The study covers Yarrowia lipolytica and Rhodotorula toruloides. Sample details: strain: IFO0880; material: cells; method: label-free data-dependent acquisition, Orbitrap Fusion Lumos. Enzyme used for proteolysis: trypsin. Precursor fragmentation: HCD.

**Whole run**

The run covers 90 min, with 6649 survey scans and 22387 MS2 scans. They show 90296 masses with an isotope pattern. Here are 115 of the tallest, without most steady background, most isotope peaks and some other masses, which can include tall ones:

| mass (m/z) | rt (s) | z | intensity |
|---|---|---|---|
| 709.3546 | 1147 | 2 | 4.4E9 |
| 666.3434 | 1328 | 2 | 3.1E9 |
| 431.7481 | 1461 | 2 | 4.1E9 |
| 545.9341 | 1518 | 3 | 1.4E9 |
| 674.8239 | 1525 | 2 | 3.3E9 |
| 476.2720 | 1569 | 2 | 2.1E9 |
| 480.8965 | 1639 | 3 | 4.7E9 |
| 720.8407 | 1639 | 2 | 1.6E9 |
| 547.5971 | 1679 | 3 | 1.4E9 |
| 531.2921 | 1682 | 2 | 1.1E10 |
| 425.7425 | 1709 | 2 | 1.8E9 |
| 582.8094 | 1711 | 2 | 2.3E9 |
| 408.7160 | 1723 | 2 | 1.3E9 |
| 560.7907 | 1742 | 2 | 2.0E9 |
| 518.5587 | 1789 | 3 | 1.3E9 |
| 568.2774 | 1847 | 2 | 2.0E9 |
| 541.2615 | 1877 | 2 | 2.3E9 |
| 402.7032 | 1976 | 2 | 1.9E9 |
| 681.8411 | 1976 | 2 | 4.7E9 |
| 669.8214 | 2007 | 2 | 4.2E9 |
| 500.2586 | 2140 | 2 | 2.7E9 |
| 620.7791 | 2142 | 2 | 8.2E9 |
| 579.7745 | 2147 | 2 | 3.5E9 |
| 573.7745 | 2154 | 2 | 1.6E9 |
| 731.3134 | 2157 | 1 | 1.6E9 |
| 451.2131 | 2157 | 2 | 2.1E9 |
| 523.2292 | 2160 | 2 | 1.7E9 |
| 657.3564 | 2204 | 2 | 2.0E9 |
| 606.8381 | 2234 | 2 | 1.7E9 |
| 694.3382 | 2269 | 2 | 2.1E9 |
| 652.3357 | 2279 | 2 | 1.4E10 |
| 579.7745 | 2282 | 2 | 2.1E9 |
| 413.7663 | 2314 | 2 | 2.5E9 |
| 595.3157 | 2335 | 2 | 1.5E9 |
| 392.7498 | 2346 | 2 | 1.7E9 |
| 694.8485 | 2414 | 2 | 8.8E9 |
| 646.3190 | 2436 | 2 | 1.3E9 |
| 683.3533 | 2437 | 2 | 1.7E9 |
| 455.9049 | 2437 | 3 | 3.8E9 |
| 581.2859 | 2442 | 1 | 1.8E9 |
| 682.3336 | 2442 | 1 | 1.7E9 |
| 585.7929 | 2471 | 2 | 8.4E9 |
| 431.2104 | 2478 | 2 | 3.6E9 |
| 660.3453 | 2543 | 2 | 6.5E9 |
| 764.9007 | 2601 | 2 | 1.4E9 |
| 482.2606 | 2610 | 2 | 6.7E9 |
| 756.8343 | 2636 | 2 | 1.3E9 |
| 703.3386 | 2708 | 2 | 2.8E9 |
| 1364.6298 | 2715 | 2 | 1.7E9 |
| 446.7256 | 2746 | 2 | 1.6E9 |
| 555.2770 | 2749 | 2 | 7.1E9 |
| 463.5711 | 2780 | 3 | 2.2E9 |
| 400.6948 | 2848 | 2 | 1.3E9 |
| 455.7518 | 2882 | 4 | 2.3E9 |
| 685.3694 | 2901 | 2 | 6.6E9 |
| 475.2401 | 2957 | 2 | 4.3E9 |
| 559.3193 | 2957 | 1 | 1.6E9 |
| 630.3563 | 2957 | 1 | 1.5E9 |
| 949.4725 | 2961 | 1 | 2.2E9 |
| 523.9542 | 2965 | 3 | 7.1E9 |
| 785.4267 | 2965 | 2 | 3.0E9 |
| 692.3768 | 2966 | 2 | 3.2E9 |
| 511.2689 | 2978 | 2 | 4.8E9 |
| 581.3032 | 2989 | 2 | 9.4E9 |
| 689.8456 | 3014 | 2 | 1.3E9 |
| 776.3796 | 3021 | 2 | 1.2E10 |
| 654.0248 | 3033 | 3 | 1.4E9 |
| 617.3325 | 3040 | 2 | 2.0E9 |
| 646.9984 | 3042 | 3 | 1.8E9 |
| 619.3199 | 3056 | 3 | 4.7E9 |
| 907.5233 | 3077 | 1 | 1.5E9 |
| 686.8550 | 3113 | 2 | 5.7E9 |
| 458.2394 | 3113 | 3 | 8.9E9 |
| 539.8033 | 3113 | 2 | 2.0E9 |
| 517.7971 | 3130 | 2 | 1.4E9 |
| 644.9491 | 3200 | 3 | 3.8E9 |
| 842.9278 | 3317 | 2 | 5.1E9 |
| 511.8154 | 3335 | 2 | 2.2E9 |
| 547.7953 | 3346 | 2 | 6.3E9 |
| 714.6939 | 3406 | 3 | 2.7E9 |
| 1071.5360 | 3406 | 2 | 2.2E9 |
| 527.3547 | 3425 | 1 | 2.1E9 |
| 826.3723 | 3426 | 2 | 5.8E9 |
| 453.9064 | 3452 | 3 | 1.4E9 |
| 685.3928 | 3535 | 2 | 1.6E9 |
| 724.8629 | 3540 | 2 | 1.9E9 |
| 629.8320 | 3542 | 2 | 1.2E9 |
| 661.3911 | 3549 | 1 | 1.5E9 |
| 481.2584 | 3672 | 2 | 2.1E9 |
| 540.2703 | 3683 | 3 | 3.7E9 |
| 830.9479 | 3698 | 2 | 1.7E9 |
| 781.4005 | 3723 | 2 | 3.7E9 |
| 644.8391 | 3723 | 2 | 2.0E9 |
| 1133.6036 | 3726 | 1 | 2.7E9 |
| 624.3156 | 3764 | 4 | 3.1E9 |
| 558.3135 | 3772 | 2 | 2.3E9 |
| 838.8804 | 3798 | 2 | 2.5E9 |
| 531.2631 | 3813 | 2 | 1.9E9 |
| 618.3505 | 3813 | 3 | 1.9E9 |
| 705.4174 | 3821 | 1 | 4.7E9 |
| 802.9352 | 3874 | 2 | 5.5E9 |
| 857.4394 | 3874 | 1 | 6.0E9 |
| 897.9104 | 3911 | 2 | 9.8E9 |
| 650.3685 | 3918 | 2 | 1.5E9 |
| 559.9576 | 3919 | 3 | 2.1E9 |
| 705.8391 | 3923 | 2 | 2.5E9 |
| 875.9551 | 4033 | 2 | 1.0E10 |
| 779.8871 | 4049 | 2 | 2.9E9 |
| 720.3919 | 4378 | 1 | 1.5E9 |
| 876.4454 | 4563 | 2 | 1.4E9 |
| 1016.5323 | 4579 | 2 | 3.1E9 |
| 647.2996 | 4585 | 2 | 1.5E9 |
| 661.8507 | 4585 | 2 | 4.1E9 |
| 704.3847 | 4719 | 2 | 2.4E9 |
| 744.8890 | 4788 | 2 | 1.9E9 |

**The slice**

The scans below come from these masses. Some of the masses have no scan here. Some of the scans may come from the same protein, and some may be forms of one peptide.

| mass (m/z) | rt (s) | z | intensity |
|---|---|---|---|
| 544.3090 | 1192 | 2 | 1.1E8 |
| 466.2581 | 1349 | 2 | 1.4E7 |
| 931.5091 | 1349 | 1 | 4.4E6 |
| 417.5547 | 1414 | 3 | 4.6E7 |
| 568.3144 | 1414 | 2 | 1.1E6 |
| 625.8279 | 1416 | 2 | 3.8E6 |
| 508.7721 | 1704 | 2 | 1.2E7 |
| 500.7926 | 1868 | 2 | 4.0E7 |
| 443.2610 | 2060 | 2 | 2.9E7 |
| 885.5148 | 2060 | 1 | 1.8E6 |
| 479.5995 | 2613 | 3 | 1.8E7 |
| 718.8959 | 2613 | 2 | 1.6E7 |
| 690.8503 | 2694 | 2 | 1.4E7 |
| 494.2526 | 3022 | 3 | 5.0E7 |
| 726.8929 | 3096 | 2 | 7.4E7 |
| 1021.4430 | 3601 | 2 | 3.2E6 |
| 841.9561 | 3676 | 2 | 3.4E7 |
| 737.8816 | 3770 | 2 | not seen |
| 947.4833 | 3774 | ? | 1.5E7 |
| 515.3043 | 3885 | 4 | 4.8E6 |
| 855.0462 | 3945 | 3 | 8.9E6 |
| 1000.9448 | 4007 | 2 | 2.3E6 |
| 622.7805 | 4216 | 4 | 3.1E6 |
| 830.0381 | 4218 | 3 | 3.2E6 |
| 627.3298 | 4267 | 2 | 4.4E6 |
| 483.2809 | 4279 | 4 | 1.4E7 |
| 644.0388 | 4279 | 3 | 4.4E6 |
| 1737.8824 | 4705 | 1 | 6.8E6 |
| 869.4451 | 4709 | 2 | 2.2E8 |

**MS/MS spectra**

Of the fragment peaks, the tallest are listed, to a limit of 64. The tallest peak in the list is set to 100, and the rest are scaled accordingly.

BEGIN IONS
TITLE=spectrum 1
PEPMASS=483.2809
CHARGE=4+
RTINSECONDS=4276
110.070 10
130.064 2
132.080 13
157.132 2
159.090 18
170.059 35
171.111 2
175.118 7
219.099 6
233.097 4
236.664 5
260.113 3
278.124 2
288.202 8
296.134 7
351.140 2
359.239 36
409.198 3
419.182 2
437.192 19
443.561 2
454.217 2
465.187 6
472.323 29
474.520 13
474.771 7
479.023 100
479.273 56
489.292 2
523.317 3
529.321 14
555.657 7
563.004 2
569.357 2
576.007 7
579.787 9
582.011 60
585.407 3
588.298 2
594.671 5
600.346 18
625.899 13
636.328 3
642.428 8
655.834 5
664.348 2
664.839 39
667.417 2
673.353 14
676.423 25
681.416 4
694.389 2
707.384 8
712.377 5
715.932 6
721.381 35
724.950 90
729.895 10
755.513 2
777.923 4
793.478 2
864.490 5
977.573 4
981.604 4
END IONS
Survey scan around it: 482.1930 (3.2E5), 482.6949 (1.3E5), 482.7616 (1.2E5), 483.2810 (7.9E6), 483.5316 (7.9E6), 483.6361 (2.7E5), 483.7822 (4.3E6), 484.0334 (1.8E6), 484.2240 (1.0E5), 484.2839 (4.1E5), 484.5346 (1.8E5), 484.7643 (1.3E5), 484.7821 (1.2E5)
Annotation:
* 175.118 = y1
* 288.202 = y2
* 359.239 = y3
* 472.323 = y4
* 236.664 = y4(2+)
* 585.407 = y5
* 642.428 = y6
* 755.513 = y7
* 981.604 = y9
* 569.357 = y10(2+)
* 625.899 = y11(2+)
* 676.423 = y12(2+)
* 724.950 = y13(2+)
* 793.478 = y14(2+)
* 529.321 = y14(3+)
* 563.004 = y15(3+)
* 582.011 = y16(3+)
* 588.298 = b10(2+)
* 673.353 = b12(2+)
* 729.895 = b13(2+)
* 667.417 = y12-H2O(2+)
* 579.787 = b10-NH3(2+)
* 636.328 = b11-NH3(2+)
* 664.348 = b12-H2O(2+)
* 664.839 = b12-NH3(2+)
* 721.381 = b13-NH3(2+)
* 777.923 = b14-NH3(2+)
* 479.023 = parent-NH3(4+)
* 171.111 = internal-IG
* 278.124 = internal-GTH-H2O
* 296.134 = internal-GTH
* 694.389 = internal-PTLRPE
* 110.070 = H immonium
* 159.090 = W immonium
* 479.273 = parent-NH3(4+) M+1
Candidates, best first:
- WGTHPTLRPEIGLLALR [confident, 99%]

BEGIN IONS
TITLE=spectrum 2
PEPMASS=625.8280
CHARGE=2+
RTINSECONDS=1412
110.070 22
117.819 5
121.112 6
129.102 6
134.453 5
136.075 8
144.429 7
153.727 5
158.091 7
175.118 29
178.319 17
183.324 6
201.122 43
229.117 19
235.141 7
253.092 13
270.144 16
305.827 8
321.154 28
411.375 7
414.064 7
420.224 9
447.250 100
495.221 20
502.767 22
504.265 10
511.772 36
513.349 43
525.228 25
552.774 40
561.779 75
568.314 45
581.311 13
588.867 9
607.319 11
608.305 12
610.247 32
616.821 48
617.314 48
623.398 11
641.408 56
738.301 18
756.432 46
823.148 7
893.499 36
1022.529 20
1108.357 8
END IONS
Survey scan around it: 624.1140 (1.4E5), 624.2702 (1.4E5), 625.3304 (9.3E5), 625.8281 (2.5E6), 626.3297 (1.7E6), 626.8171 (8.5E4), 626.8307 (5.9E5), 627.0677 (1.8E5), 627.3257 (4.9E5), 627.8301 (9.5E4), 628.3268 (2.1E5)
Annotation:
* 513.349 = y4
* 641.408 = y5
* 756.432 = y6
* 893.499 = y7
* 447.250 = y7(2+)
* 1022.529 = y8
* 511.772 = y8(2+)
* 568.314 = y9(2+)
* 229.117 = b2
* 495.221 = b4
* 610.247 = b5
* 738.301 = b6
* 552.774 = b9(2+)
* 129.102 = y1-H2O
* 502.767 = y8-H2O(2+)
* 201.122 = a2
* 616.821 = parent-H2O(2+)
* 617.314 = parent-NH3(2+)
* 253.092 = internal-HD
* 110.070 = H immonium
Candidates, best first:
- DLEHDQPLRK [confident, 99%]

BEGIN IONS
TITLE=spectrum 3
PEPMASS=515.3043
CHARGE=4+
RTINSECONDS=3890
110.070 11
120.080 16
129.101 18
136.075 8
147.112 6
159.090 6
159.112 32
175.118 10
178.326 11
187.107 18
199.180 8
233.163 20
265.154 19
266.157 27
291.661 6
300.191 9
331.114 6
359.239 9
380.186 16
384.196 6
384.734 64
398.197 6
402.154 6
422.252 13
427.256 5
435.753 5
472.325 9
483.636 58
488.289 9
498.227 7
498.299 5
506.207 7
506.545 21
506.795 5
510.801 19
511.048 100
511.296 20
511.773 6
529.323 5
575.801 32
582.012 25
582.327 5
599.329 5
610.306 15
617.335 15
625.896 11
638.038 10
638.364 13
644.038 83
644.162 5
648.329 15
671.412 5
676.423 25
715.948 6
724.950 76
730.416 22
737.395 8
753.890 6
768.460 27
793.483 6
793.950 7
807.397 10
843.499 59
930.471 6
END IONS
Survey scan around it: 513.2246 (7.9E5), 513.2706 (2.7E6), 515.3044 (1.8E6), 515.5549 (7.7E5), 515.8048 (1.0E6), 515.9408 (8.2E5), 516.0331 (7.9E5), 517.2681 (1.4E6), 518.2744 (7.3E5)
Relative to scan 1, the neutral mass is about 128.09 Da heavier. Shared peaks include scan 1's y3, y4, y11(2+), y12(2+), y13(2+), y14(2+), y14(3+) and y16(3+). Shifted by that mass, divided by the ion's charge: that scan's b12(2+) to 737.395 (b13(2+) here), b13(2+) to 793.950 (b14(2+) here).
Annotation:
* 175.118 = y1
* 359.239 = y3
* 472.325 = y4
* 625.896 = y11(2+)
* 676.423 = y12(2+)
* 724.950 = y13(2+)
* 483.636 = y13(3+)
* 793.483 = y14(2+)
* 529.323 = y14(3+)
* 582.012 = y16(3+)
* 644.038 = y17(3+)
* 610.306 = b5
* 737.395 = b13(2+)
* 793.950 = b14(2+)
* 715.948 = y13-H2O(2+)
* 510.801 = parent-H2O(4+)
* 511.048 = parent-NH3(4+)
* 110.070 = H immonium
* 159.090 = W immonium
* 511.296 = parent-NH3(4+) M+1
Candidates, best first:
- KWGTHPTLRPEIGLLALR [confident, 99%]

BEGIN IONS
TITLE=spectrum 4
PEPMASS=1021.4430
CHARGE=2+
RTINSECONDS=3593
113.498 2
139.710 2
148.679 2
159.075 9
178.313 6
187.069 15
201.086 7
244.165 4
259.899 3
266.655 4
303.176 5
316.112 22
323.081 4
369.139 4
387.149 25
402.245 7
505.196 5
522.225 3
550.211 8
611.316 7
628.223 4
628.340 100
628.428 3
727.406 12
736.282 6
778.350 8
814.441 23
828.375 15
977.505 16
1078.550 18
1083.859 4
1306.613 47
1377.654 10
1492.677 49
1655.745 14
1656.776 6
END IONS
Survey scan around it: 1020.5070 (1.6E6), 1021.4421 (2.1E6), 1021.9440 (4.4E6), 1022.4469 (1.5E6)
Annotation:
* 303.176 = y2
* 402.245 = y3
* 628.340 = y5
* 727.406 = y6
* 814.441 = y7
* 977.505 = y8
* 1078.550 = y9
* 1306.613 = y10
* 1377.654 = y11
* 1492.677 = y12
* 1655.745 = y13
* 828.375 = y13(2+)
* 187.069 = b2
* 316.112 = b3
* 387.149 = b4
* 550.211 = b5
* 736.282 = b7
* 611.316 = y5-NH3
* 369.139 = b4-H2O
* 159.075 = a2
* 201.086 = internal-AE
Candidates, best first:
- DAEAYDAC[Nethylmaleimide]TYSVPEVQR [confident, 99%]

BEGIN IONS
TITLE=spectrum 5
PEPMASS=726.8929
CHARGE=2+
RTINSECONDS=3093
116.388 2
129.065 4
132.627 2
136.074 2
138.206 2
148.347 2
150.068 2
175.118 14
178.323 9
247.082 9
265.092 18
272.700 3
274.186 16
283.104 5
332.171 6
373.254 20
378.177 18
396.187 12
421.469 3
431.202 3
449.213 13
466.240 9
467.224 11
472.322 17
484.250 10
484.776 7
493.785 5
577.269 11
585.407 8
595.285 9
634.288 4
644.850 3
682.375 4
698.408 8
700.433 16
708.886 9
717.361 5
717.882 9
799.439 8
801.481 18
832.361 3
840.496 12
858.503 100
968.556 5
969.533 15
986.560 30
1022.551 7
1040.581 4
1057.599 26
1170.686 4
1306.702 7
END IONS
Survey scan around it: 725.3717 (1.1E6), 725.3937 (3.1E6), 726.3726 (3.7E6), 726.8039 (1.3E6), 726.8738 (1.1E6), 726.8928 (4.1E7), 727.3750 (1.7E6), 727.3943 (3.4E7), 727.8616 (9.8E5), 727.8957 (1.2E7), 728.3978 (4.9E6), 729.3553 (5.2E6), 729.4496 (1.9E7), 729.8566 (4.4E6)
Annotation:
* 175.118 = y1
* 274.186 = y2
* 373.254 = y3
* 472.322 = y4
* 585.407 = y5
* 700.433 = y6
* 801.481 = y7
* 858.503 = y8
* 986.560 = y9
* 493.785 = y9(2+)
* 1057.599 = y10
* 1170.686 = y11
* 283.104 = b2
* 396.187 = b3
* 467.224 = b4
* 595.285 = b5
* 840.496 = y8-H2O
* 968.556 = y9-H2O
* 969.533 = y9-NH3
* 484.776 = y9-H2O(2+)
* 1040.581 = y10-NH3
* 1306.702 = y12-NH3
* 265.092 = b2-H2O
* 378.177 = b3-H2O
* 449.213 = b4-H2O
* 577.269 = b5-H2O
* 634.288 = b6-H2O
* 717.882 = parent-H2O(2+)
* 466.240 = internal-H[Oxidation]IAQ
Candidates, best first:
- EH[Oxidation]IAQGTDIVVVR [likely, 75%]

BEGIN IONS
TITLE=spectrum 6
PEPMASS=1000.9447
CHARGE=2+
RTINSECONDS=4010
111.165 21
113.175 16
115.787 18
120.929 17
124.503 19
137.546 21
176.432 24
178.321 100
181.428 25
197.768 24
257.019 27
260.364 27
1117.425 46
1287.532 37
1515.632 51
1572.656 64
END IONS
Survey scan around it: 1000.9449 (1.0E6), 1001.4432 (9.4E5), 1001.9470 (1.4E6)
Annotation:
* 1117.425 = y9
* 1287.532 = y11
* 1515.632 = y13
* 1572.656 = y14
Candidates, best first:
- LESVGPMGITEMDYSEDK [possible, 60%]

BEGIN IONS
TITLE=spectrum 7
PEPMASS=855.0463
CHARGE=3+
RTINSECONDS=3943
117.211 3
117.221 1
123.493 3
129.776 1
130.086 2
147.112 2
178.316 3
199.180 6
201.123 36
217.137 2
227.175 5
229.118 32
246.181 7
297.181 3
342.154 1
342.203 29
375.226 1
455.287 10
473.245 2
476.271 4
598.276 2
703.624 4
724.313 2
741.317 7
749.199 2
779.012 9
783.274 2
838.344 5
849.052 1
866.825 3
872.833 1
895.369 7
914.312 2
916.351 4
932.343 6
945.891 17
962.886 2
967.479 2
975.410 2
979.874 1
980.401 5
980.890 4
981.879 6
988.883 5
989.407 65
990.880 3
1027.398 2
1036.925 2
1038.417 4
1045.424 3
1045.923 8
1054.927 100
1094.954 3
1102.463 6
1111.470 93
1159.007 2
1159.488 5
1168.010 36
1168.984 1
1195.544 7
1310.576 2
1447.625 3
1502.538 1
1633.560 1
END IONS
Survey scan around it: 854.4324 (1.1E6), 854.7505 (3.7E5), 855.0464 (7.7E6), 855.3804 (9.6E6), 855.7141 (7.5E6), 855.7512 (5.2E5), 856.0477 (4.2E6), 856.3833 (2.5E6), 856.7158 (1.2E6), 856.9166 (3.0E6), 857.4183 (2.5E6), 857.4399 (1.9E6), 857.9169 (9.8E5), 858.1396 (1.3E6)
Annotation:
* 147.112 = y1
* 246.181 = y2
* 375.226 = y3
* 476.271 = y4
* 967.479 = y8
* 1195.544 = y9
* 598.276 = y9(2+)
* 1310.576 = y10
* 1447.625 = y11
* 724.313 = y11(2+)
* 838.344 = y12(2+)
* 895.369 = y13(2+)
* 945.891 = y14(2+)
* 989.407 = y15(2+)
* 1054.927 = y16(2+)
* 1111.470 = y17(2+)
* 741.317 = y17(3+)
* 1168.010 = y18(2+)
* 779.012 = y18(3+)
* 229.118 = b2
* 342.203 = b3
* 455.287 = b4
* 1094.954 = b17(2+)
* 1159.488 = b18(2+)
* 130.086 = y1-NH3
* 980.401 = y15-H2O(2+)
* 980.890 = y15-NH3(2+)
* 1045.923 = y16-H2O(2+)
* 1102.463 = y17-H2O(2+)
* 1159.007 = y18-H2O(2+)
* 201.123 = a2
* 849.052 = parent-H2O(3+)
* 199.180 = internal-II-CO
* 227.175 = internal-II
Candidates, best first:
- DIILMSTNC[Nethylmaleimide]HDC[Nethylmaleimide]GYRDTEVK [confident, 99%]

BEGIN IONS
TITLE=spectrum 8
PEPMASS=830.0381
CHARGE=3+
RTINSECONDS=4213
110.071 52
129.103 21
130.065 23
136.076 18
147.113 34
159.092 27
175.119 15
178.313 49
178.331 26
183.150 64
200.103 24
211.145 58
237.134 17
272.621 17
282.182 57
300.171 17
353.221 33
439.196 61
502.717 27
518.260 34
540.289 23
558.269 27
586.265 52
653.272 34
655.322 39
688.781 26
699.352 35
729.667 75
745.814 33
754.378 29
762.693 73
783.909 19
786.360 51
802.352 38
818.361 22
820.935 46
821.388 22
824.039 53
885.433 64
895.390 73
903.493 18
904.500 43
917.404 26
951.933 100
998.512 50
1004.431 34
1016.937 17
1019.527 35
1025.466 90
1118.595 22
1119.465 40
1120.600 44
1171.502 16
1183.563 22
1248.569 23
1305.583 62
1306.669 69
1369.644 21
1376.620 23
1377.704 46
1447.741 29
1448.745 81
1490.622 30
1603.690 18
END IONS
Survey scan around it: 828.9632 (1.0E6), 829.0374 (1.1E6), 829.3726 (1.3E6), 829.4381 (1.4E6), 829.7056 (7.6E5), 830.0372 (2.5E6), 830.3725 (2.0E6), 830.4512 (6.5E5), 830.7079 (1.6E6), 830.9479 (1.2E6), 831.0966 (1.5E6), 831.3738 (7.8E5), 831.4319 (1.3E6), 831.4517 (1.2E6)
Annotation:
* 147.113 = y1
* 518.260 = y4
* 655.322 = y5
* 786.360 = y6
* 917.404 = y7
* 1004.431 = y8
* 502.717 = y8(2+)
* 1119.465 = y9
* 653.272 = y11(2+)
* 688.781 = y12(2+)
* 1490.622 = y13
* 745.814 = y13(2+)
* 1603.690 = y14
* 802.352 = y14(2+)
* 895.390 = y15(2+)
* 951.933 = y16(2+)
* 1025.466 = y17(2+)
* 729.667 = y18(3+)
* 762.693 = y19(3+)
* 439.196 = b4
* 586.265 = b5
* 699.352 = b6
* 885.433 = b7
* 998.512 = b8
* 1369.644 = b12
* 1171.502 = b20(2+)
* 129.103 = y1-H2O
* 1016.937 = y17-NH3(2+)
* 558.269 = a5
* 824.039 = parent-H2O(3+)
* 237.134 = internal-VH
* 300.171 = internal-LW
* 110.071 = H immonium
* 159.092 = W immonium
Candidates, best first:
- SDVHFLWLNAGEDSMMHNQEK [confident, 99%]

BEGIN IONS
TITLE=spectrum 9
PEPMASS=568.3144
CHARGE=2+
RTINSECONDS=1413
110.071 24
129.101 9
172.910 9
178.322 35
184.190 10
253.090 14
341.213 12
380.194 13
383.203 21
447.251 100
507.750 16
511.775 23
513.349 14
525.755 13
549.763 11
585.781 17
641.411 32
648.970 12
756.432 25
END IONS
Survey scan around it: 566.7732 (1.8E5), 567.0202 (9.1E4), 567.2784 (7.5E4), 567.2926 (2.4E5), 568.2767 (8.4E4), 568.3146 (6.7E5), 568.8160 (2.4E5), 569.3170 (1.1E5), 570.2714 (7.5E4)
Against scan 2, the neutral mass is about 115.03 Da lighter. The two peak together, so the shorter may have broken off the longer in the ion source. The peaks in common include scan 2's y4, y5, y6, y7(2+) and y8(2+). Shifted by that mass: scan 2's b4 to 380.194 (b3 here).
Annotation:
* 513.349 = y4
* 641.411 = y5
* 756.432 = y6
* 447.251 = y7(2+)
* 511.775 = y8(2+)
* 380.194 = b3
* 129.101 = y1-H2O
* 110.071 = H immonium
Candidates, best first:
- LEHDQPLRK [confident, 99%]

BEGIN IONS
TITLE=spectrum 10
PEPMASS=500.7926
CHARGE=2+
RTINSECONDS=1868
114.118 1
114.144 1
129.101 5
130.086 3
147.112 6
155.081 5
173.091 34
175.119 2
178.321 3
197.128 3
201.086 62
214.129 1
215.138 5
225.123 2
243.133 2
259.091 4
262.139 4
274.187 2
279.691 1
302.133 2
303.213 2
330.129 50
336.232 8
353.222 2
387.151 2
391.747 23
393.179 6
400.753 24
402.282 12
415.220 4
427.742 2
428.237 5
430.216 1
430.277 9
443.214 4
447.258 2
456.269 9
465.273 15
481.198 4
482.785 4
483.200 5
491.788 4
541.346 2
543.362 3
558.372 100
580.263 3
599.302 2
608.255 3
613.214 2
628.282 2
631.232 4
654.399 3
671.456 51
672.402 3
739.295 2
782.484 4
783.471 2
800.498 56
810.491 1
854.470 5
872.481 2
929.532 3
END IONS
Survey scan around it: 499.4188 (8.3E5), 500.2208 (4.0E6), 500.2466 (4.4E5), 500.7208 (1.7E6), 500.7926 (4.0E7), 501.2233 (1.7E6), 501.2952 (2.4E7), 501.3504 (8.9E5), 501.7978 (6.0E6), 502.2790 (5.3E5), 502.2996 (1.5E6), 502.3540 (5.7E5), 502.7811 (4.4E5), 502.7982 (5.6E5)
Annotation:
* 147.112 = y1
* 558.372 = y5
* 279.691 = y5(2+)
* 671.456 = y6
* 336.232 = y6(2+)
* 800.498 = y7
* 400.753 = y7(2+)
* 929.532 = y8
* 465.273 = y8(2+)
* 201.086 = b2
* 330.129 = b3
* 443.214 = b4
* 854.470 = b8
* 427.742 = b8(2+)
* 129.101 = y1-H2O
* 130.086 = y1-NH3
* 541.346 = y5-NH3
* 782.484 = y7-H2O
* 783.471 = y7-NH3
* 391.747 = y7-H2O(2+)
* 456.269 = y8-H2O(2+)
* 173.091 = a2
* 302.133 = a3
* 415.220 = a4
* 491.788 = parent-H2O(2+)
* 215.138 = internal-EL-CO
* 225.123 = internal-EL-H2O
* 243.133 = internal-EL
* 259.091 = internal-EE
Candidates, best first:
- AEELRAAIK [unlikely, 30%]

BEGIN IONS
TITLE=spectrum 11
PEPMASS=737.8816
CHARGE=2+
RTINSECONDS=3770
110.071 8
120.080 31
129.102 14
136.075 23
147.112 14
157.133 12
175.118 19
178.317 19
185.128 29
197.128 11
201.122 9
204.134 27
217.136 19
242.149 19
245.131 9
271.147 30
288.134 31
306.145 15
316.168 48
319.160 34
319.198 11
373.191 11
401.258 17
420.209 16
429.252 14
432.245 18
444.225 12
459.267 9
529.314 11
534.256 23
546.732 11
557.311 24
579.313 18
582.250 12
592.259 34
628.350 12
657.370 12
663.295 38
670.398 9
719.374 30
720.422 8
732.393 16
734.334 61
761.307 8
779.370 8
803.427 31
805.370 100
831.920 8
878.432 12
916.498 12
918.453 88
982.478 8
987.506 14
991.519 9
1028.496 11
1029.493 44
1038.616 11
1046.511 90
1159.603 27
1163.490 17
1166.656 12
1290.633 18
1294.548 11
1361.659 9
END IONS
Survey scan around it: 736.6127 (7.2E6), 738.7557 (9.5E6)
Annotation:
* 147.112 = y1
* 420.209 = y4
* 592.259 = y6
* 663.295 = y7
* 734.334 = y8
* 805.370 = y9
* 918.453 = y10
* 1046.511 = y11
* 1159.603 = y12
* 1290.633 = y13
* 1361.659 = y14
* 185.128 = b2
* 316.168 = b3
* 429.252 = b4
* 557.311 = b5
* 670.398 = b6
* 129.102 = y1-H2O
* 1028.496 = y11-H2O
* 1029.493 = y11-NH3
* 157.133 = a2
* 401.258 = a4
* 529.314 = a5
* 217.136 = internal-MI-CO
* 242.149 = internal-IQ
* 245.131 = internal-MI
* 373.191 = internal-MIQ
* 444.225 = internal-AMIQ
Candidates, best first:
- LAMIQLAAAGDGTDK [confident, 99%]

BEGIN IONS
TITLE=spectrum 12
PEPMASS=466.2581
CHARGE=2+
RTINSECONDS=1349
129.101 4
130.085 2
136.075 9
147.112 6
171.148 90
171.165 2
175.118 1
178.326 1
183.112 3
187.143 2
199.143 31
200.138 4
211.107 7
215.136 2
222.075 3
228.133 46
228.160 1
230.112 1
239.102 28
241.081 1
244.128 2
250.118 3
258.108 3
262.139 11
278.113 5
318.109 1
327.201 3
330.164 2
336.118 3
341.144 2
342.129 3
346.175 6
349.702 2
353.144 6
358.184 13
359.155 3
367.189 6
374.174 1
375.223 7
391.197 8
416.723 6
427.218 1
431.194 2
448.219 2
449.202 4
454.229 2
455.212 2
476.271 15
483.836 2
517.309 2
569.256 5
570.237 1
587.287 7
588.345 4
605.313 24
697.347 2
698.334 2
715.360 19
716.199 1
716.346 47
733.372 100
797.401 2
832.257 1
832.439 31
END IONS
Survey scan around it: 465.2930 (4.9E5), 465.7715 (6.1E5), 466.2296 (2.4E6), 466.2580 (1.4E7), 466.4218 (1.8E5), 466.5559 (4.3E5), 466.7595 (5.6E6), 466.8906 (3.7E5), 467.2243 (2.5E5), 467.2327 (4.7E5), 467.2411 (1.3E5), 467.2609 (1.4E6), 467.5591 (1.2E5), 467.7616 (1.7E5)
Annotation:
* 147.112 = y1
* 262.139 = y2
* 375.223 = y3
* 476.271 = y4
* 605.313 = y5
* 733.372 = y6
* 367.189 = y6(2+)
* 832.439 = y7
* 416.723 = y7(2+)
* 199.143 = b2
* 327.201 = b3
* 129.101 = y1-H2O
* 130.085 = y1-NH3
* 244.128 = y2-H2O
* 715.360 = y6-H2O
* 716.346 = y6-NH3
* 358.184 = y6-H2O(2+)
* 171.148 = a2
* 187.143 = internal-TL-CO
* 200.138 = internal-VQ-CO
* 215.136 = internal-TL
* 228.133 = internal-VQ
* 230.112 = internal-QE-CO
* 258.108 = internal-QE
* 330.164 = internal-TLD
* 341.144 = internal-QET-H2O
* 359.155 = internal-QET
Candidates, best first:
- VVQETLDK [confident, 99%]

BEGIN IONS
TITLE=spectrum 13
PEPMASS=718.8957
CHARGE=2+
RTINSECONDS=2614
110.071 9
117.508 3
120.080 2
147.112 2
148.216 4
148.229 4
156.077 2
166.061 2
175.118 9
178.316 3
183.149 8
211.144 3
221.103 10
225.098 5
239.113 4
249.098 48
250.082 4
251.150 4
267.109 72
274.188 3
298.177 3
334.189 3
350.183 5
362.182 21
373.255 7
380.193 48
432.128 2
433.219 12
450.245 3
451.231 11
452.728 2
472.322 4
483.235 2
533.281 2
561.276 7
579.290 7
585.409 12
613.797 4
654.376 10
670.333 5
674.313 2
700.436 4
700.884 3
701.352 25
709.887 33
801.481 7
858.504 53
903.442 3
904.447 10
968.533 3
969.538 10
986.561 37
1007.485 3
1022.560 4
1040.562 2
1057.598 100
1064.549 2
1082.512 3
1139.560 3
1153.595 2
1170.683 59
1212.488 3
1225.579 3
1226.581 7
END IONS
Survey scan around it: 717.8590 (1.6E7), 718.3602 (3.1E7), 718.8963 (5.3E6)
Annotation:
* 175.118 = y1
* 274.188 = y2
* 373.255 = y3
* 472.322 = y4
* 585.409 = y5
* 700.436 = y6
* 801.481 = y7
* 858.504 = y8
* 986.561 = y9
* 1057.598 = y10
* 1170.683 = y11
* 654.376 = y12(2+)
* 267.109 = b2
* 380.193 = b3
* 451.231 = b4
* 579.290 = b5
* 483.235 = b9(2+)
* 969.538 = y9-NH3
* 1040.562 = y10-NH3
* 249.098 = b2-H2O
* 362.182 = b3-H2O
* 433.219 = b4-H2O
* 561.276 = b5-H2O
* 239.113 = a2
* 709.887 = parent-H2O(2+)
* 251.150 = internal-HI
* 450.245 = internal-HIAQ
* 110.071 = H immonium
Candidates, best first:
- EHIAQGTDIVVVR [confident, 99%]

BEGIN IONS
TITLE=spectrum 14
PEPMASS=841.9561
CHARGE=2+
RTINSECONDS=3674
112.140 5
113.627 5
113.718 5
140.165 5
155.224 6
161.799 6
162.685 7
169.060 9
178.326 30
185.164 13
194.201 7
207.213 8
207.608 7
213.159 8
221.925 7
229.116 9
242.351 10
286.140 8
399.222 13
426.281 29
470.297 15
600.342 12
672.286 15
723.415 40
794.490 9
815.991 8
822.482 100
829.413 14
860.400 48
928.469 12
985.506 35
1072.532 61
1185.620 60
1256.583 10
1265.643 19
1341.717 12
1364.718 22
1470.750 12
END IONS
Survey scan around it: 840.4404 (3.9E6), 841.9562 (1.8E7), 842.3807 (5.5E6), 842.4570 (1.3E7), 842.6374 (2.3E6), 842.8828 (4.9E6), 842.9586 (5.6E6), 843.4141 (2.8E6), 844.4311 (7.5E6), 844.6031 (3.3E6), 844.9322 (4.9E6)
Annotation:
* 600.342 = y5
* 829.413 = y7
* 928.469 = y8
* 985.506 = y9
* 1072.532 = y10
* 1185.620 = y11
* 1341.717 = y13
* 1470.750 = y14
* 213.159 = b2
* 399.222 = b4
* 185.164 = a2
* 286.140 = internal-VEG
Candidates, best first:
- LVEGVLSGVNDNPTIR [confident, 99%]

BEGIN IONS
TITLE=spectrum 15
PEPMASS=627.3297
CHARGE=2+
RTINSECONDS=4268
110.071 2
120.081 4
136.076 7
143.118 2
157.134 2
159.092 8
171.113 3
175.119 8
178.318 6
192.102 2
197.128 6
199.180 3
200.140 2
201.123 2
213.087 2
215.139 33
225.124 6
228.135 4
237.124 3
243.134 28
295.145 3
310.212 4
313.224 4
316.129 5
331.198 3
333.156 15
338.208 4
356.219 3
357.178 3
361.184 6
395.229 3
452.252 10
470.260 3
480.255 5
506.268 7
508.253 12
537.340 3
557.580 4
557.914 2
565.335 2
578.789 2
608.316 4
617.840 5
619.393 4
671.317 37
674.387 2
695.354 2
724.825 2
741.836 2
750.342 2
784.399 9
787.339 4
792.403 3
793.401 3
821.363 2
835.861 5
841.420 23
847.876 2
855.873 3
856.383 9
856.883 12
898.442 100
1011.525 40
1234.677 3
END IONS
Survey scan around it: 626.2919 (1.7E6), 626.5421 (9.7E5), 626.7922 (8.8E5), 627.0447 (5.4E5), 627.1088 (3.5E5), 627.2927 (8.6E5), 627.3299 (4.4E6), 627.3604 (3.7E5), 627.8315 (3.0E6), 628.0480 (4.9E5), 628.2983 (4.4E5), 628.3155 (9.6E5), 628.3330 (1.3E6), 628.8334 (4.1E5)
Annotation:
* 175.119 = y1
* 361.184 = y3
* 508.253 = y4
* 671.317 = y5
* 784.399 = y6
* 841.420 = y7
* 898.442 = y8
* 1011.525 = y9
* 506.268 = y9(2+)
* 243.134 = b2
* 356.219 = b3
* 470.260 = b5
* 225.124 = b2-H2O
* 338.208 = b3-H2O
* 395.229 = b4-H2O
* 452.252 = b5-H2O
* 565.335 = b6-H2O
* 215.139 = a2
* 143.118 = internal-IG-CO
* 171.113 = internal-IG
* 228.135 = internal-IGG
* 120.081 = F immonium
* 136.076 = Y immonium
Candidates, best first:
- ELIGGIYFGER [confident, 99%]

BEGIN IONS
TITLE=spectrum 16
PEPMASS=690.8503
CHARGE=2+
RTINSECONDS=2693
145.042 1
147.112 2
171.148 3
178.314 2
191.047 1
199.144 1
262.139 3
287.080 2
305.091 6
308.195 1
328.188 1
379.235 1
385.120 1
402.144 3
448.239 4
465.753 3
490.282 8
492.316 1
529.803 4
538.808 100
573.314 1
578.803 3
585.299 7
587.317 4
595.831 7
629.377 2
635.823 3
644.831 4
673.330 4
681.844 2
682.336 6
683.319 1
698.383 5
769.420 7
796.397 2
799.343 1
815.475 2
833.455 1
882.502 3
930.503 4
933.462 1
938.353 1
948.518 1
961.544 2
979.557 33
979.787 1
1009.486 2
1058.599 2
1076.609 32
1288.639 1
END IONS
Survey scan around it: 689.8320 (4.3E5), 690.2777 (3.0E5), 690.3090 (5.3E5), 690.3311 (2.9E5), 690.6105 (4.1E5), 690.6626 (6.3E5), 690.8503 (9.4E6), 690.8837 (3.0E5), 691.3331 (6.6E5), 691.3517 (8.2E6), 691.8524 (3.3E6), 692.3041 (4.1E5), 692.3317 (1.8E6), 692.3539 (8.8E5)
Annotation:
* 147.112 = y1
* 262.139 = y2
* 448.239 = y4
* 585.299 = y5
* 698.383 = y6
* 769.420 = y7
* 882.502 = y8
* 979.557 = y9
* 490.282 = y9(2+)
* 1076.609 = y10
* 538.808 = y10(2+)
* 595.831 = y11(2+)
* 191.047 = b2
* 305.091 = b3
* 402.144 = b4
* 683.319 = b7
* 796.397 = b8
* 933.462 = b9
* 961.544 = y9-H2O
* 1058.599 = y10-H2O
* 529.803 = y10-H2O(2+)
* 587.317 = y11-NH3(2+)
* 287.080 = b3-H2O
* 385.120 = b4-NH3
* 681.844 = parent-H2O(2+)
* 682.336 = parent-NH3(2+)
* 308.195 = internal-PPL
* 379.235 = internal-PPLA
* 492.316 = internal-PPLAI
* 629.377 = internal-PPLAIH
Candidates, best first:
- CSNPPLAIHSVDK [confident, 99%]

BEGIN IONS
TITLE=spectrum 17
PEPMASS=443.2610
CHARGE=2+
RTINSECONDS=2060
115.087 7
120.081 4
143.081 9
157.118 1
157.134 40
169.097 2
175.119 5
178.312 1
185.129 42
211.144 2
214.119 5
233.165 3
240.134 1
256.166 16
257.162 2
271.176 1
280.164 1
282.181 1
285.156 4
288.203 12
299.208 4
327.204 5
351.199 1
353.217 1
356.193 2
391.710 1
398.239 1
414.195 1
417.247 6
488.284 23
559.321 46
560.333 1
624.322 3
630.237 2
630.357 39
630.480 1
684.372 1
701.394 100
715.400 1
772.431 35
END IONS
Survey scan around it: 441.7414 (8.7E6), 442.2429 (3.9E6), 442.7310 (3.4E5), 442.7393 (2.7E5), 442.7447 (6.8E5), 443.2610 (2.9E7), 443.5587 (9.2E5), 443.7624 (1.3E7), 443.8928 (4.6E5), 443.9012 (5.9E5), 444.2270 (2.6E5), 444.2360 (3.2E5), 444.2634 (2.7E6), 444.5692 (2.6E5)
Annotation:
* 175.119 = y1
* 288.203 = y2
* 417.247 = y3
* 488.284 = y4
* 559.321 = y5
* 280.164 = y5(2+)
* 630.357 = y6
* 701.394 = y7
* 351.199 = y7(2+)
* 772.431 = y8
* 185.129 = b2
* 256.166 = b3
* 327.204 = b4
* 398.239 = b5
* 271.176 = y2-NH3
* 684.372 = y7-NH3
* 157.134 = a2
* 299.208 = a4
* 115.087 = internal-AA-CO
* 143.081 = internal-AA
* 214.119 = internal-AAA
* 285.156 = internal-AAAA
Candidates, best first:
- LAAAAAELR [confident, 99%]

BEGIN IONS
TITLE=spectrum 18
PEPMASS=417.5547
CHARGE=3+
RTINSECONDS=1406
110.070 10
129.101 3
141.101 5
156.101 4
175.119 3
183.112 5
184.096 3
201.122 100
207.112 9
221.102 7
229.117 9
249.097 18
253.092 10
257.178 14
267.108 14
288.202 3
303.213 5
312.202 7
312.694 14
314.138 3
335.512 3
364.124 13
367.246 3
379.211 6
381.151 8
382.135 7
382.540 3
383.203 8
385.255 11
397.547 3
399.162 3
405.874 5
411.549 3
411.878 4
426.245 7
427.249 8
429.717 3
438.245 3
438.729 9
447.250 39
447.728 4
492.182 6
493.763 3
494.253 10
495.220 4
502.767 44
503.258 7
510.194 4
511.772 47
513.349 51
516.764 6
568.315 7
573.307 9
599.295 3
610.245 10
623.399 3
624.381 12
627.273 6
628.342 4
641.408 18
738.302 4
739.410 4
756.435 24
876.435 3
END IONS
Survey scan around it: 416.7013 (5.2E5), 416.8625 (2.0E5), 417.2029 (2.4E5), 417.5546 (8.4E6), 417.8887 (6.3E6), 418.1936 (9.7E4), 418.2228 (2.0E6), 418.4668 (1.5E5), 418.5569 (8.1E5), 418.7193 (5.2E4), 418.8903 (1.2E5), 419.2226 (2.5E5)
The same neutral mass as scan 2, in a different charge state and at about the same time. Recurring here: that scan's b5, b6, y4, y5, y6, y7(2+), y8(2+) and y9(2+).
Annotation:
* 303.213 = y2
* 513.349 = y4
* 257.178 = y4(2+)
* 641.408 = y5
* 756.435 = y6
* 447.250 = y7(2+)
* 511.772 = y8(2+)
* 568.315 = y9(2+)
* 379.211 = y9(3+)
* 229.117 = b2
* 495.220 = b4
* 610.245 = b5
* 738.302 = b6
* 129.101 = y1-H2O
* 624.381 = y5-NH3
* 312.694 = y5-NH3(2+)
* 739.410 = y6-NH3
* 438.245 = y7-H2O(2+)
* 502.767 = y8-H2O(2+)
* 503.258 = y8-NH3(2+)
* 201.122 = a2
* 411.549 = parent-H2O(3+)
* 411.878 = parent-NH3(3+)
* 249.097 = internal-EH-H2O
* 253.092 = internal-HD
* 267.108 = internal-EH
* 364.124 = internal-EHD-H2O
* 367.246 = internal-PLR
* 381.151 = internal-HDQ
* 382.135 = internal-EHD
* 510.194 = internal-EHDQ
* 110.070 = H immonium
Candidates, best first:
- DLEHDQPLRK [confident, 99%]

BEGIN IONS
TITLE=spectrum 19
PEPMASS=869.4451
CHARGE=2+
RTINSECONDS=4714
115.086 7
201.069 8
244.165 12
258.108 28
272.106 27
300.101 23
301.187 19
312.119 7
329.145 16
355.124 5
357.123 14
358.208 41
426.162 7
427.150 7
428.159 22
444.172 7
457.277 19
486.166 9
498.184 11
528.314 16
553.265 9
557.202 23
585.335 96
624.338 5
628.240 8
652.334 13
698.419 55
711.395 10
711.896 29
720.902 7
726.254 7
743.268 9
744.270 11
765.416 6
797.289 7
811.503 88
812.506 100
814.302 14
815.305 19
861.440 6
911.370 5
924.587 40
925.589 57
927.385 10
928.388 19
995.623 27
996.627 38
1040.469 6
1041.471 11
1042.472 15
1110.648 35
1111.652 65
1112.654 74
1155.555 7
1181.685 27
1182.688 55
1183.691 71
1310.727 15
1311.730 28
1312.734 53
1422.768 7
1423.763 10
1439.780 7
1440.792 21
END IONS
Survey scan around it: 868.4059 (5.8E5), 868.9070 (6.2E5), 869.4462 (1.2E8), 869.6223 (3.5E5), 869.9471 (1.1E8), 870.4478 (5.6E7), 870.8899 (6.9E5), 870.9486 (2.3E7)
Annotation:
* 244.165 = y2
* 301.187 = y3
* 358.208 = y4
* 457.277 = y5
* 528.314 = y6
* 585.335 = y7
* 698.419 = y8
* 811.503 = y9
* 924.587 = y10
* 995.623 = y11
* 1110.648 = y12
* 1181.685 = y13
* 1310.727 = y14
* 300.101 = b2
* 428.159 = b3
* 557.202 = b4
* 628.240 = b5
* 743.268 = b6
* 814.302 = b7
* 927.385 = b8
* 1040.469 = b9
* 272.106 = a2
* 258.108 = internal-QE
* 329.145 = internal-QEA
* 357.123 = internal-C[Nethylmaleimide]Q
* 444.172 = internal-QEAD
* 486.166 = internal-C[Nethylmaleimide]QE
Candidates, best first:
- AC[Nethylmaleimide]QEADAILLGAVGGPK [confident, 99%]

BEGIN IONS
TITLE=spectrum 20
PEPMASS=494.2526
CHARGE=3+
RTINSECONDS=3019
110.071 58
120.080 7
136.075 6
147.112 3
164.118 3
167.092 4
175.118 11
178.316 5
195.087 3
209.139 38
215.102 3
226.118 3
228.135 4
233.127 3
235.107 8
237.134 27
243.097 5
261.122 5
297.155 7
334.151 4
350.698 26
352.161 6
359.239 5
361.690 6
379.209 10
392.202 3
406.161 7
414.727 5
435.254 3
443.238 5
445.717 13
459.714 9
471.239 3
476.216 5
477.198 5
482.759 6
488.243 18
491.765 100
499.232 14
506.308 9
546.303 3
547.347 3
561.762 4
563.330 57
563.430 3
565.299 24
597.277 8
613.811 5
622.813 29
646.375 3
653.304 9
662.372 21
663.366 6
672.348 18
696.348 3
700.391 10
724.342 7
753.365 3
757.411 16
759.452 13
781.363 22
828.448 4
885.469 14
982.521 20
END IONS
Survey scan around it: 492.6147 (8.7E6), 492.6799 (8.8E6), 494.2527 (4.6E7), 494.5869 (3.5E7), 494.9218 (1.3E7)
Annotation:
* 175.118 = y1
* 359.239 = y3
* 506.308 = y4
* 563.330 = y5
* 700.391 = y6
* 350.698 = y6(2+)
* 757.411 = y7
* 379.209 = y7(2+)
* 828.448 = y8
* 414.727 = y8(2+)
* 885.469 = y9
* 443.238 = y9(2+)
* 982.521 = y10
* 491.765 = y10(2+)
* 565.299 = y11(2+)
* 622.813 = y12(2+)
* 672.348 = y13(2+)
* 237.134 = b2
* 352.161 = b3
* 499.232 = b4
* 653.304 = b6
* 724.342 = b7
* 781.363 = b8
* 459.714 = b9(2+)
* 561.762 = b11(2+)
* 597.277 = b12(2+)
* 546.303 = y5-NH3
* 613.811 = y12-H2O(2+)
* 334.151 = b3-H2O
* 209.139 = a2
* 696.348 = a7
* 753.365 = a8
* 167.092 = internal-GH-CO
* 195.087 = internal-GH
* 215.102 = internal-VD
* 226.118 = internal-PGA
* 110.071 = H immonium
* 120.080 = F immonium
Candidates, best first:
- HVDFPGAGHGFAIR [confident, 99%]

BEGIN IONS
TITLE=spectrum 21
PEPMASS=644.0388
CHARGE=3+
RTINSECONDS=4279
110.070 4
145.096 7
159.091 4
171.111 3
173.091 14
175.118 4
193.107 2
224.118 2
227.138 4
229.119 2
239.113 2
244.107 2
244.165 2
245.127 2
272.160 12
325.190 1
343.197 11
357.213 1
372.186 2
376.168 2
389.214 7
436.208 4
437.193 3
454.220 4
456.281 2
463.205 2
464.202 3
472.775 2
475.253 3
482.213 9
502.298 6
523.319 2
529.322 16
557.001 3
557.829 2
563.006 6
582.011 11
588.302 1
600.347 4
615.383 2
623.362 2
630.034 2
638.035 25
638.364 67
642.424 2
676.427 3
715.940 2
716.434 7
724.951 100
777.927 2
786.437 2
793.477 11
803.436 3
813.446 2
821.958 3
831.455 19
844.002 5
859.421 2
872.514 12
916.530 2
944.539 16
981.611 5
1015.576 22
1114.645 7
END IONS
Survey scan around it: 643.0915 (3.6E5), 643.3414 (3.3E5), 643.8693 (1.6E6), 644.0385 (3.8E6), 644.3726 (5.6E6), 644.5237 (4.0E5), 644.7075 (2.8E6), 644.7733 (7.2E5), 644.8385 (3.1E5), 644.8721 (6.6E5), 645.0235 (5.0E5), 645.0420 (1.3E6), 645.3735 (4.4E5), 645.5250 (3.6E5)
The same neutral mass as scan 1, in a different charge state and at about the same time. Shared peaks include that scan's y6, y9, y12(2+), y13(2+), y14(2+), y14(3+), y15(3+) and y16(3+).
Annotation:
* 175.118 = y1
* 642.424 = y6
* 981.611 = y9
* 676.427 = y12(2+)
* 724.951 = y13(2+)
* 793.477 = y14(2+)
* 529.322 = y14(3+)
* 844.002 = y15(2+)
* 563.006 = y15(3+)
* 872.514 = y16(2+)
* 582.011 = y16(3+)
* 244.107 = b2
* 482.213 = b4
* 475.253 = b8(2+)
* 588.302 = b10(2+)
* 786.437 = b14(2+)
* 821.958 = b15(2+)
* 715.940 = y13-H2O(2+)
* 716.434 = y13-NH3(2+)
* 464.202 = b4-H2O
* 777.927 = b14-NH3(2+)
* 813.446 = b15-NH3(2+)
* 454.220 = a4
* 638.035 = parent-H2O(3+)
* 638.364 = parent-NH3(3+)
* 171.111 = internal-IG
* 239.113 = internal-TH
* 110.070 = H immonium
* 159.091 = W immonium
Candidates, best first:
- WGTHPTLRPEIGLLALR [confident, 99%]

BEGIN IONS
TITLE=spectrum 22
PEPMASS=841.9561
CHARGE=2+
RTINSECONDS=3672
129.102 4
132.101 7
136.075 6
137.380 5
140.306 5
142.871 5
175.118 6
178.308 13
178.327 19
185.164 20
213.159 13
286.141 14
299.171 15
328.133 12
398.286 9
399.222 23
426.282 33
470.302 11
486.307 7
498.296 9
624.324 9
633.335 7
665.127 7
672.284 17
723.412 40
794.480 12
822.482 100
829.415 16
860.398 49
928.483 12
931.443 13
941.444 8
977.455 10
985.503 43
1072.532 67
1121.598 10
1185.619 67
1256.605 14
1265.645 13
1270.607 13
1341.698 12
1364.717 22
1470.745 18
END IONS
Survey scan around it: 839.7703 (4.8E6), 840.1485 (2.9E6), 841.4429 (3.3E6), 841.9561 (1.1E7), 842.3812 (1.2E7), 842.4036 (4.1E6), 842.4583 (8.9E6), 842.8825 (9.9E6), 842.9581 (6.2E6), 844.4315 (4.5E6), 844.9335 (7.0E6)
The same precursor as scan 14 and at about the same time. Recurring here: that scan's b4, y7, y8, y9, y10, y11, y13 and y14.
Annotation:
* 175.118 = y1
* 486.307 = y4
* 829.415 = y7
* 928.483 = y8
* 985.503 = y9
* 1072.532 = y10
* 1185.619 = y11
* 1341.698 = y13
* 1470.745 = y14
* 213.159 = b2
* 399.222 = b4
* 498.296 = b5
* 185.164 = a2
* 286.141 = internal-VEG
Candidates, best first:
- LVEGVLSGVNDNPTIR [confident, 99%]

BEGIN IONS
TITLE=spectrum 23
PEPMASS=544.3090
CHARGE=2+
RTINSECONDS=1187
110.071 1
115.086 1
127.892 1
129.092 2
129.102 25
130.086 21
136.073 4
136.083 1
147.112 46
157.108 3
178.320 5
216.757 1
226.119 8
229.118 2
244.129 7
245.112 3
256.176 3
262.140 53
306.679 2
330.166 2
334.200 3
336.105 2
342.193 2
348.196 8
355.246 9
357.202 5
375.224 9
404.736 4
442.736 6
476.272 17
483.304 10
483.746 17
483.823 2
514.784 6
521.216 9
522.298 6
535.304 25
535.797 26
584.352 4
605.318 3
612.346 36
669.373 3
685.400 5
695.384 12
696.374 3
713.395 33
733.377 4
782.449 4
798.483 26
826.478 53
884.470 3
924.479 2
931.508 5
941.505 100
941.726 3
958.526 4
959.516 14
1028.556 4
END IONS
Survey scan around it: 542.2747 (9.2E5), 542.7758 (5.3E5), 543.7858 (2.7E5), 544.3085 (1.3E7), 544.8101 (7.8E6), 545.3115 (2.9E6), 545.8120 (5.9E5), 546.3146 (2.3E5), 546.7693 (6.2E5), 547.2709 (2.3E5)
Against scan 12, the neutral mass is about 156.10 Da heavier. The peaks in common include that scan's y1, y2, y3, y4, y5 and y6. Moved by the same mass: that scan's b2 to 355.246 (b3 here), b3 to 483.304 (b4 here).
Annotation:
* 147.112 = y1
* 262.140 = y2
* 375.224 = y3
* 476.272 = y4
* 605.318 = y5
* 733.377 = y6
* 931.508 = y8
* 256.176 = b2
* 355.246 = b3
* 483.304 = b4
* 612.346 = b5
* 306.679 = b5(2+)
* 713.395 = b6
* 357.202 = b6(2+)
* 826.478 = b7
* 941.505 = b8
* 129.102 = y1-H2O
* 130.086 = y1-NH3
* 244.129 = y2-H2O
* 245.112 = y2-NH3
* 695.384 = b6-H2O
* 696.374 = b6-NH3
* 348.196 = b6-H2O(2+)
* 404.736 = b7-H2O(2+)
* 924.479 = b8-NH3
* 584.352 = a5
* 685.400 = a6
* 798.483 = a7
* 535.304 = parent-H2O(2+)
* 535.797 = parent-NH3(2+)
* 229.118 = internal-LD
* 330.166 = internal-TLD
Candidates, best first:
- RVVQETLDK [confident, 99%]

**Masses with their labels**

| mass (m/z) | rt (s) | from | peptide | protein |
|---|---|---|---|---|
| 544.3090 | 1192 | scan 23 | RVVQETLDK | 3-isopropylmalate dehydrogenase (A0A0K3CAD4) |
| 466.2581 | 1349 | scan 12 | VVQETLDK | 3-isopropylmalate dehydrogenase (A0A0K3CAD4) |
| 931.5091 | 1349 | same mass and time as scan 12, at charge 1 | VVQETLDK | 3-isopropylmalate dehydrogenase (A0A0K3CAD4) |
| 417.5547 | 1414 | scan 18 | DLEHDQPLRK | BY PROTMAP: gi|472583625|gb|EMS21258.1| zinc finger, ZPR1-type protein [Rhodosporidium toruloides NP11] gi|647396987|emb|CDR39754.1| RHTO0S04e08724g1_1 [Rhodosporidium toruloides] (A0A0K3C4G0) |
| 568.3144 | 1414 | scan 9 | LEHDQPLRK | BY PROTMAP: gi|472583625|gb|EMS21258.1| zinc finger, ZPR1-type protein [Rhodosporidium toruloides NP11] gi|647396987|emb|CDR39754.1| RHTO0S04e08724g1_1 [Rhodosporidium toruloides] (A0A0K3C4G0) |
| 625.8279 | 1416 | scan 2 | DLEHDQPLRK | BY PROTMAP: gi|472583625|gb|EMS21258.1| zinc finger, ZPR1-type protein [Rhodosporidium toruloides NP11] gi|647396987|emb|CDR39754.1| RHTO0S04e08724g1_1 [Rhodosporidium toruloides] (A0A0K3C4G0) |
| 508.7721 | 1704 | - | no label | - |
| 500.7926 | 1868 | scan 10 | AEELRAAIK (only a guess) | - |
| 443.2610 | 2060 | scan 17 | LAAAAAELR | Mitochondrial import inner membrane translocase subunit TIM44 (A0A061AEZ6) |
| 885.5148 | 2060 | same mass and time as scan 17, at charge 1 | LAAAAAELR | Mitochondrial import inner membrane translocase subunit TIM44 (A0A061AEZ6) |
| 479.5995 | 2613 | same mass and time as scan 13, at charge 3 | EHIAQGTDIVVVR | 3-isopropylmalate dehydrogenase (A0A0K3CAD4) |
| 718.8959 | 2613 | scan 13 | EHIAQGTDIVVVR | 3-isopropylmalate dehydrogenase (A0A0K3CAD4) |
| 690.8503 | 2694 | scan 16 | CSNPPLAIHSVDK | 3-isopropylmalate dehydrogenase (A0A0K3CAD4) |
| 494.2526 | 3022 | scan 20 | HVDFPGAGHGFAIR | Alpha beta-hydrolase (A0A0K3CUT2) |
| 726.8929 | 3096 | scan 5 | EH[Oxidation]IAQGTDIVVVR (uncertain) | 3-isopropylmalate dehydrogenase (A0A0K3CAD4), if the peptide is right |
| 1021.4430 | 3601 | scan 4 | DAEAYDAC[Nethylmaleimide]TYSVPEVQR | 3-isopropylmalate dehydrogenase (A0A0K3CAD4) |
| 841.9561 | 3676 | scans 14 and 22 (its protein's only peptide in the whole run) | LVEGVLSGVNDNPTIR | a variant or close relative of non-specific serine/threonine protein kinase (A0A061BN90) (rests on one peptide) |
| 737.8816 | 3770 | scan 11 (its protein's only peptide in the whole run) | LAMIQLAAAGDGTDK | FGENESH: predicted gene_6.393 protein (A0A0K3CGF0) (rests on one peptide) |
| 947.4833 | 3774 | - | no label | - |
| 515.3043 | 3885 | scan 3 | KWGTHPTLRPEIGLLALR | 3-isopropylmalate dehydrogenase (A0A0K3CAD4) |
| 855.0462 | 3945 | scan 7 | DIILMSTNC[Nethylmaleimide]HDC[Nethylmaleimide]GYRDTEVK | BY PROTMAP: gi|472583625|gb|EMS21258.1| zinc finger, ZPR1-type protein [Rhodosporidium toruloides NP11] gi|647396987|emb|CDR39754.1| RHTO0S04e08724g1_1 [Rhodosporidium toruloides] (A0A0K3C4G0) |
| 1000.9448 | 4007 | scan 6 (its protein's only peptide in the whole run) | LESVGPMGITEMDYSEDK (uncertain) | BY PROTMAP: gi|342319821|gb|EGU11767.1| Proteophosphoglycan ppg4 [Rhodotorula glutinis ATCC 204091] (A0A0K3CH38), if the peptide is right (rests on one peptide) |
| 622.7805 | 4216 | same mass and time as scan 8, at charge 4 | SDVHFLWLNAGEDSMMHNQEK | Alpha beta-hydrolase (A0A0K3CUT2) |
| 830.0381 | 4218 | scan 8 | SDVHFLWLNAGEDSMMHNQEK | Alpha beta-hydrolase (A0A0K3CUT2) |
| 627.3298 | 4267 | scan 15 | ELIGGIYFGER | 3-isopropylmalate dehydrogenase (A0A0K3CAD4) |
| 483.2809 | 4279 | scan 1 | WGTHPTLRPEIGLLALR | 3-isopropylmalate dehydrogenase (A0A0K3CAD4) |
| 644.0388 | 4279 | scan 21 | WGTHPTLRPEIGLLALR | 3-isopropylmalate dehydrogenase (A0A0K3CAD4) |
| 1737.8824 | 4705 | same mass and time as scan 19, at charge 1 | AC[Nethylmaleimide]QEADAILLGAVGGPK | 3-isopropylmalate dehydrogenase (A0A0K3CAD4) |
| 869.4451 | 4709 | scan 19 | AC[Nethylmaleimide]QEADAILLGAVGGPK | 3-isopropylmalate dehydrogenase (A0A0K3CAD4) |

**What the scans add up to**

- Scans 1, 3, 4, 12, 13, 15, 16, 19, 21 and 23: 9 peptides of 3-isopropylmalate dehydrogenase (FGENESH: predicted gene_5.120, A0A0K3CAD4). These scans cover residues 62-95, 122-145, 157-173, 184-196 and 208-216 of its 378 residues. Scan 5 may belong here too.
- Scans 2, 7, 9 and 18: 3 peptides of BY PROTMAP: gi|472583625|gb|EMS21258.1| zinc finger, ZPR1-type protein [Rhodosporidium toruloides NP11] gi|647396987|emb|CDR39754.1| RHTO0S04e08724g1_1 [Rhodosporidium toruloides] (FGENESH: predicted gene_1.350, A0A0K3C4G0). These scans cover residues 143-152 and 294-313 of its 489 residues.
- Scans 8 and 20: 2 peptides of Alpha beta-hydrolase (FGENESH: predicted gene_15.183, A0A0K3CUT2). These scans cover residues 170-190 and 206-219 of its 246 residues.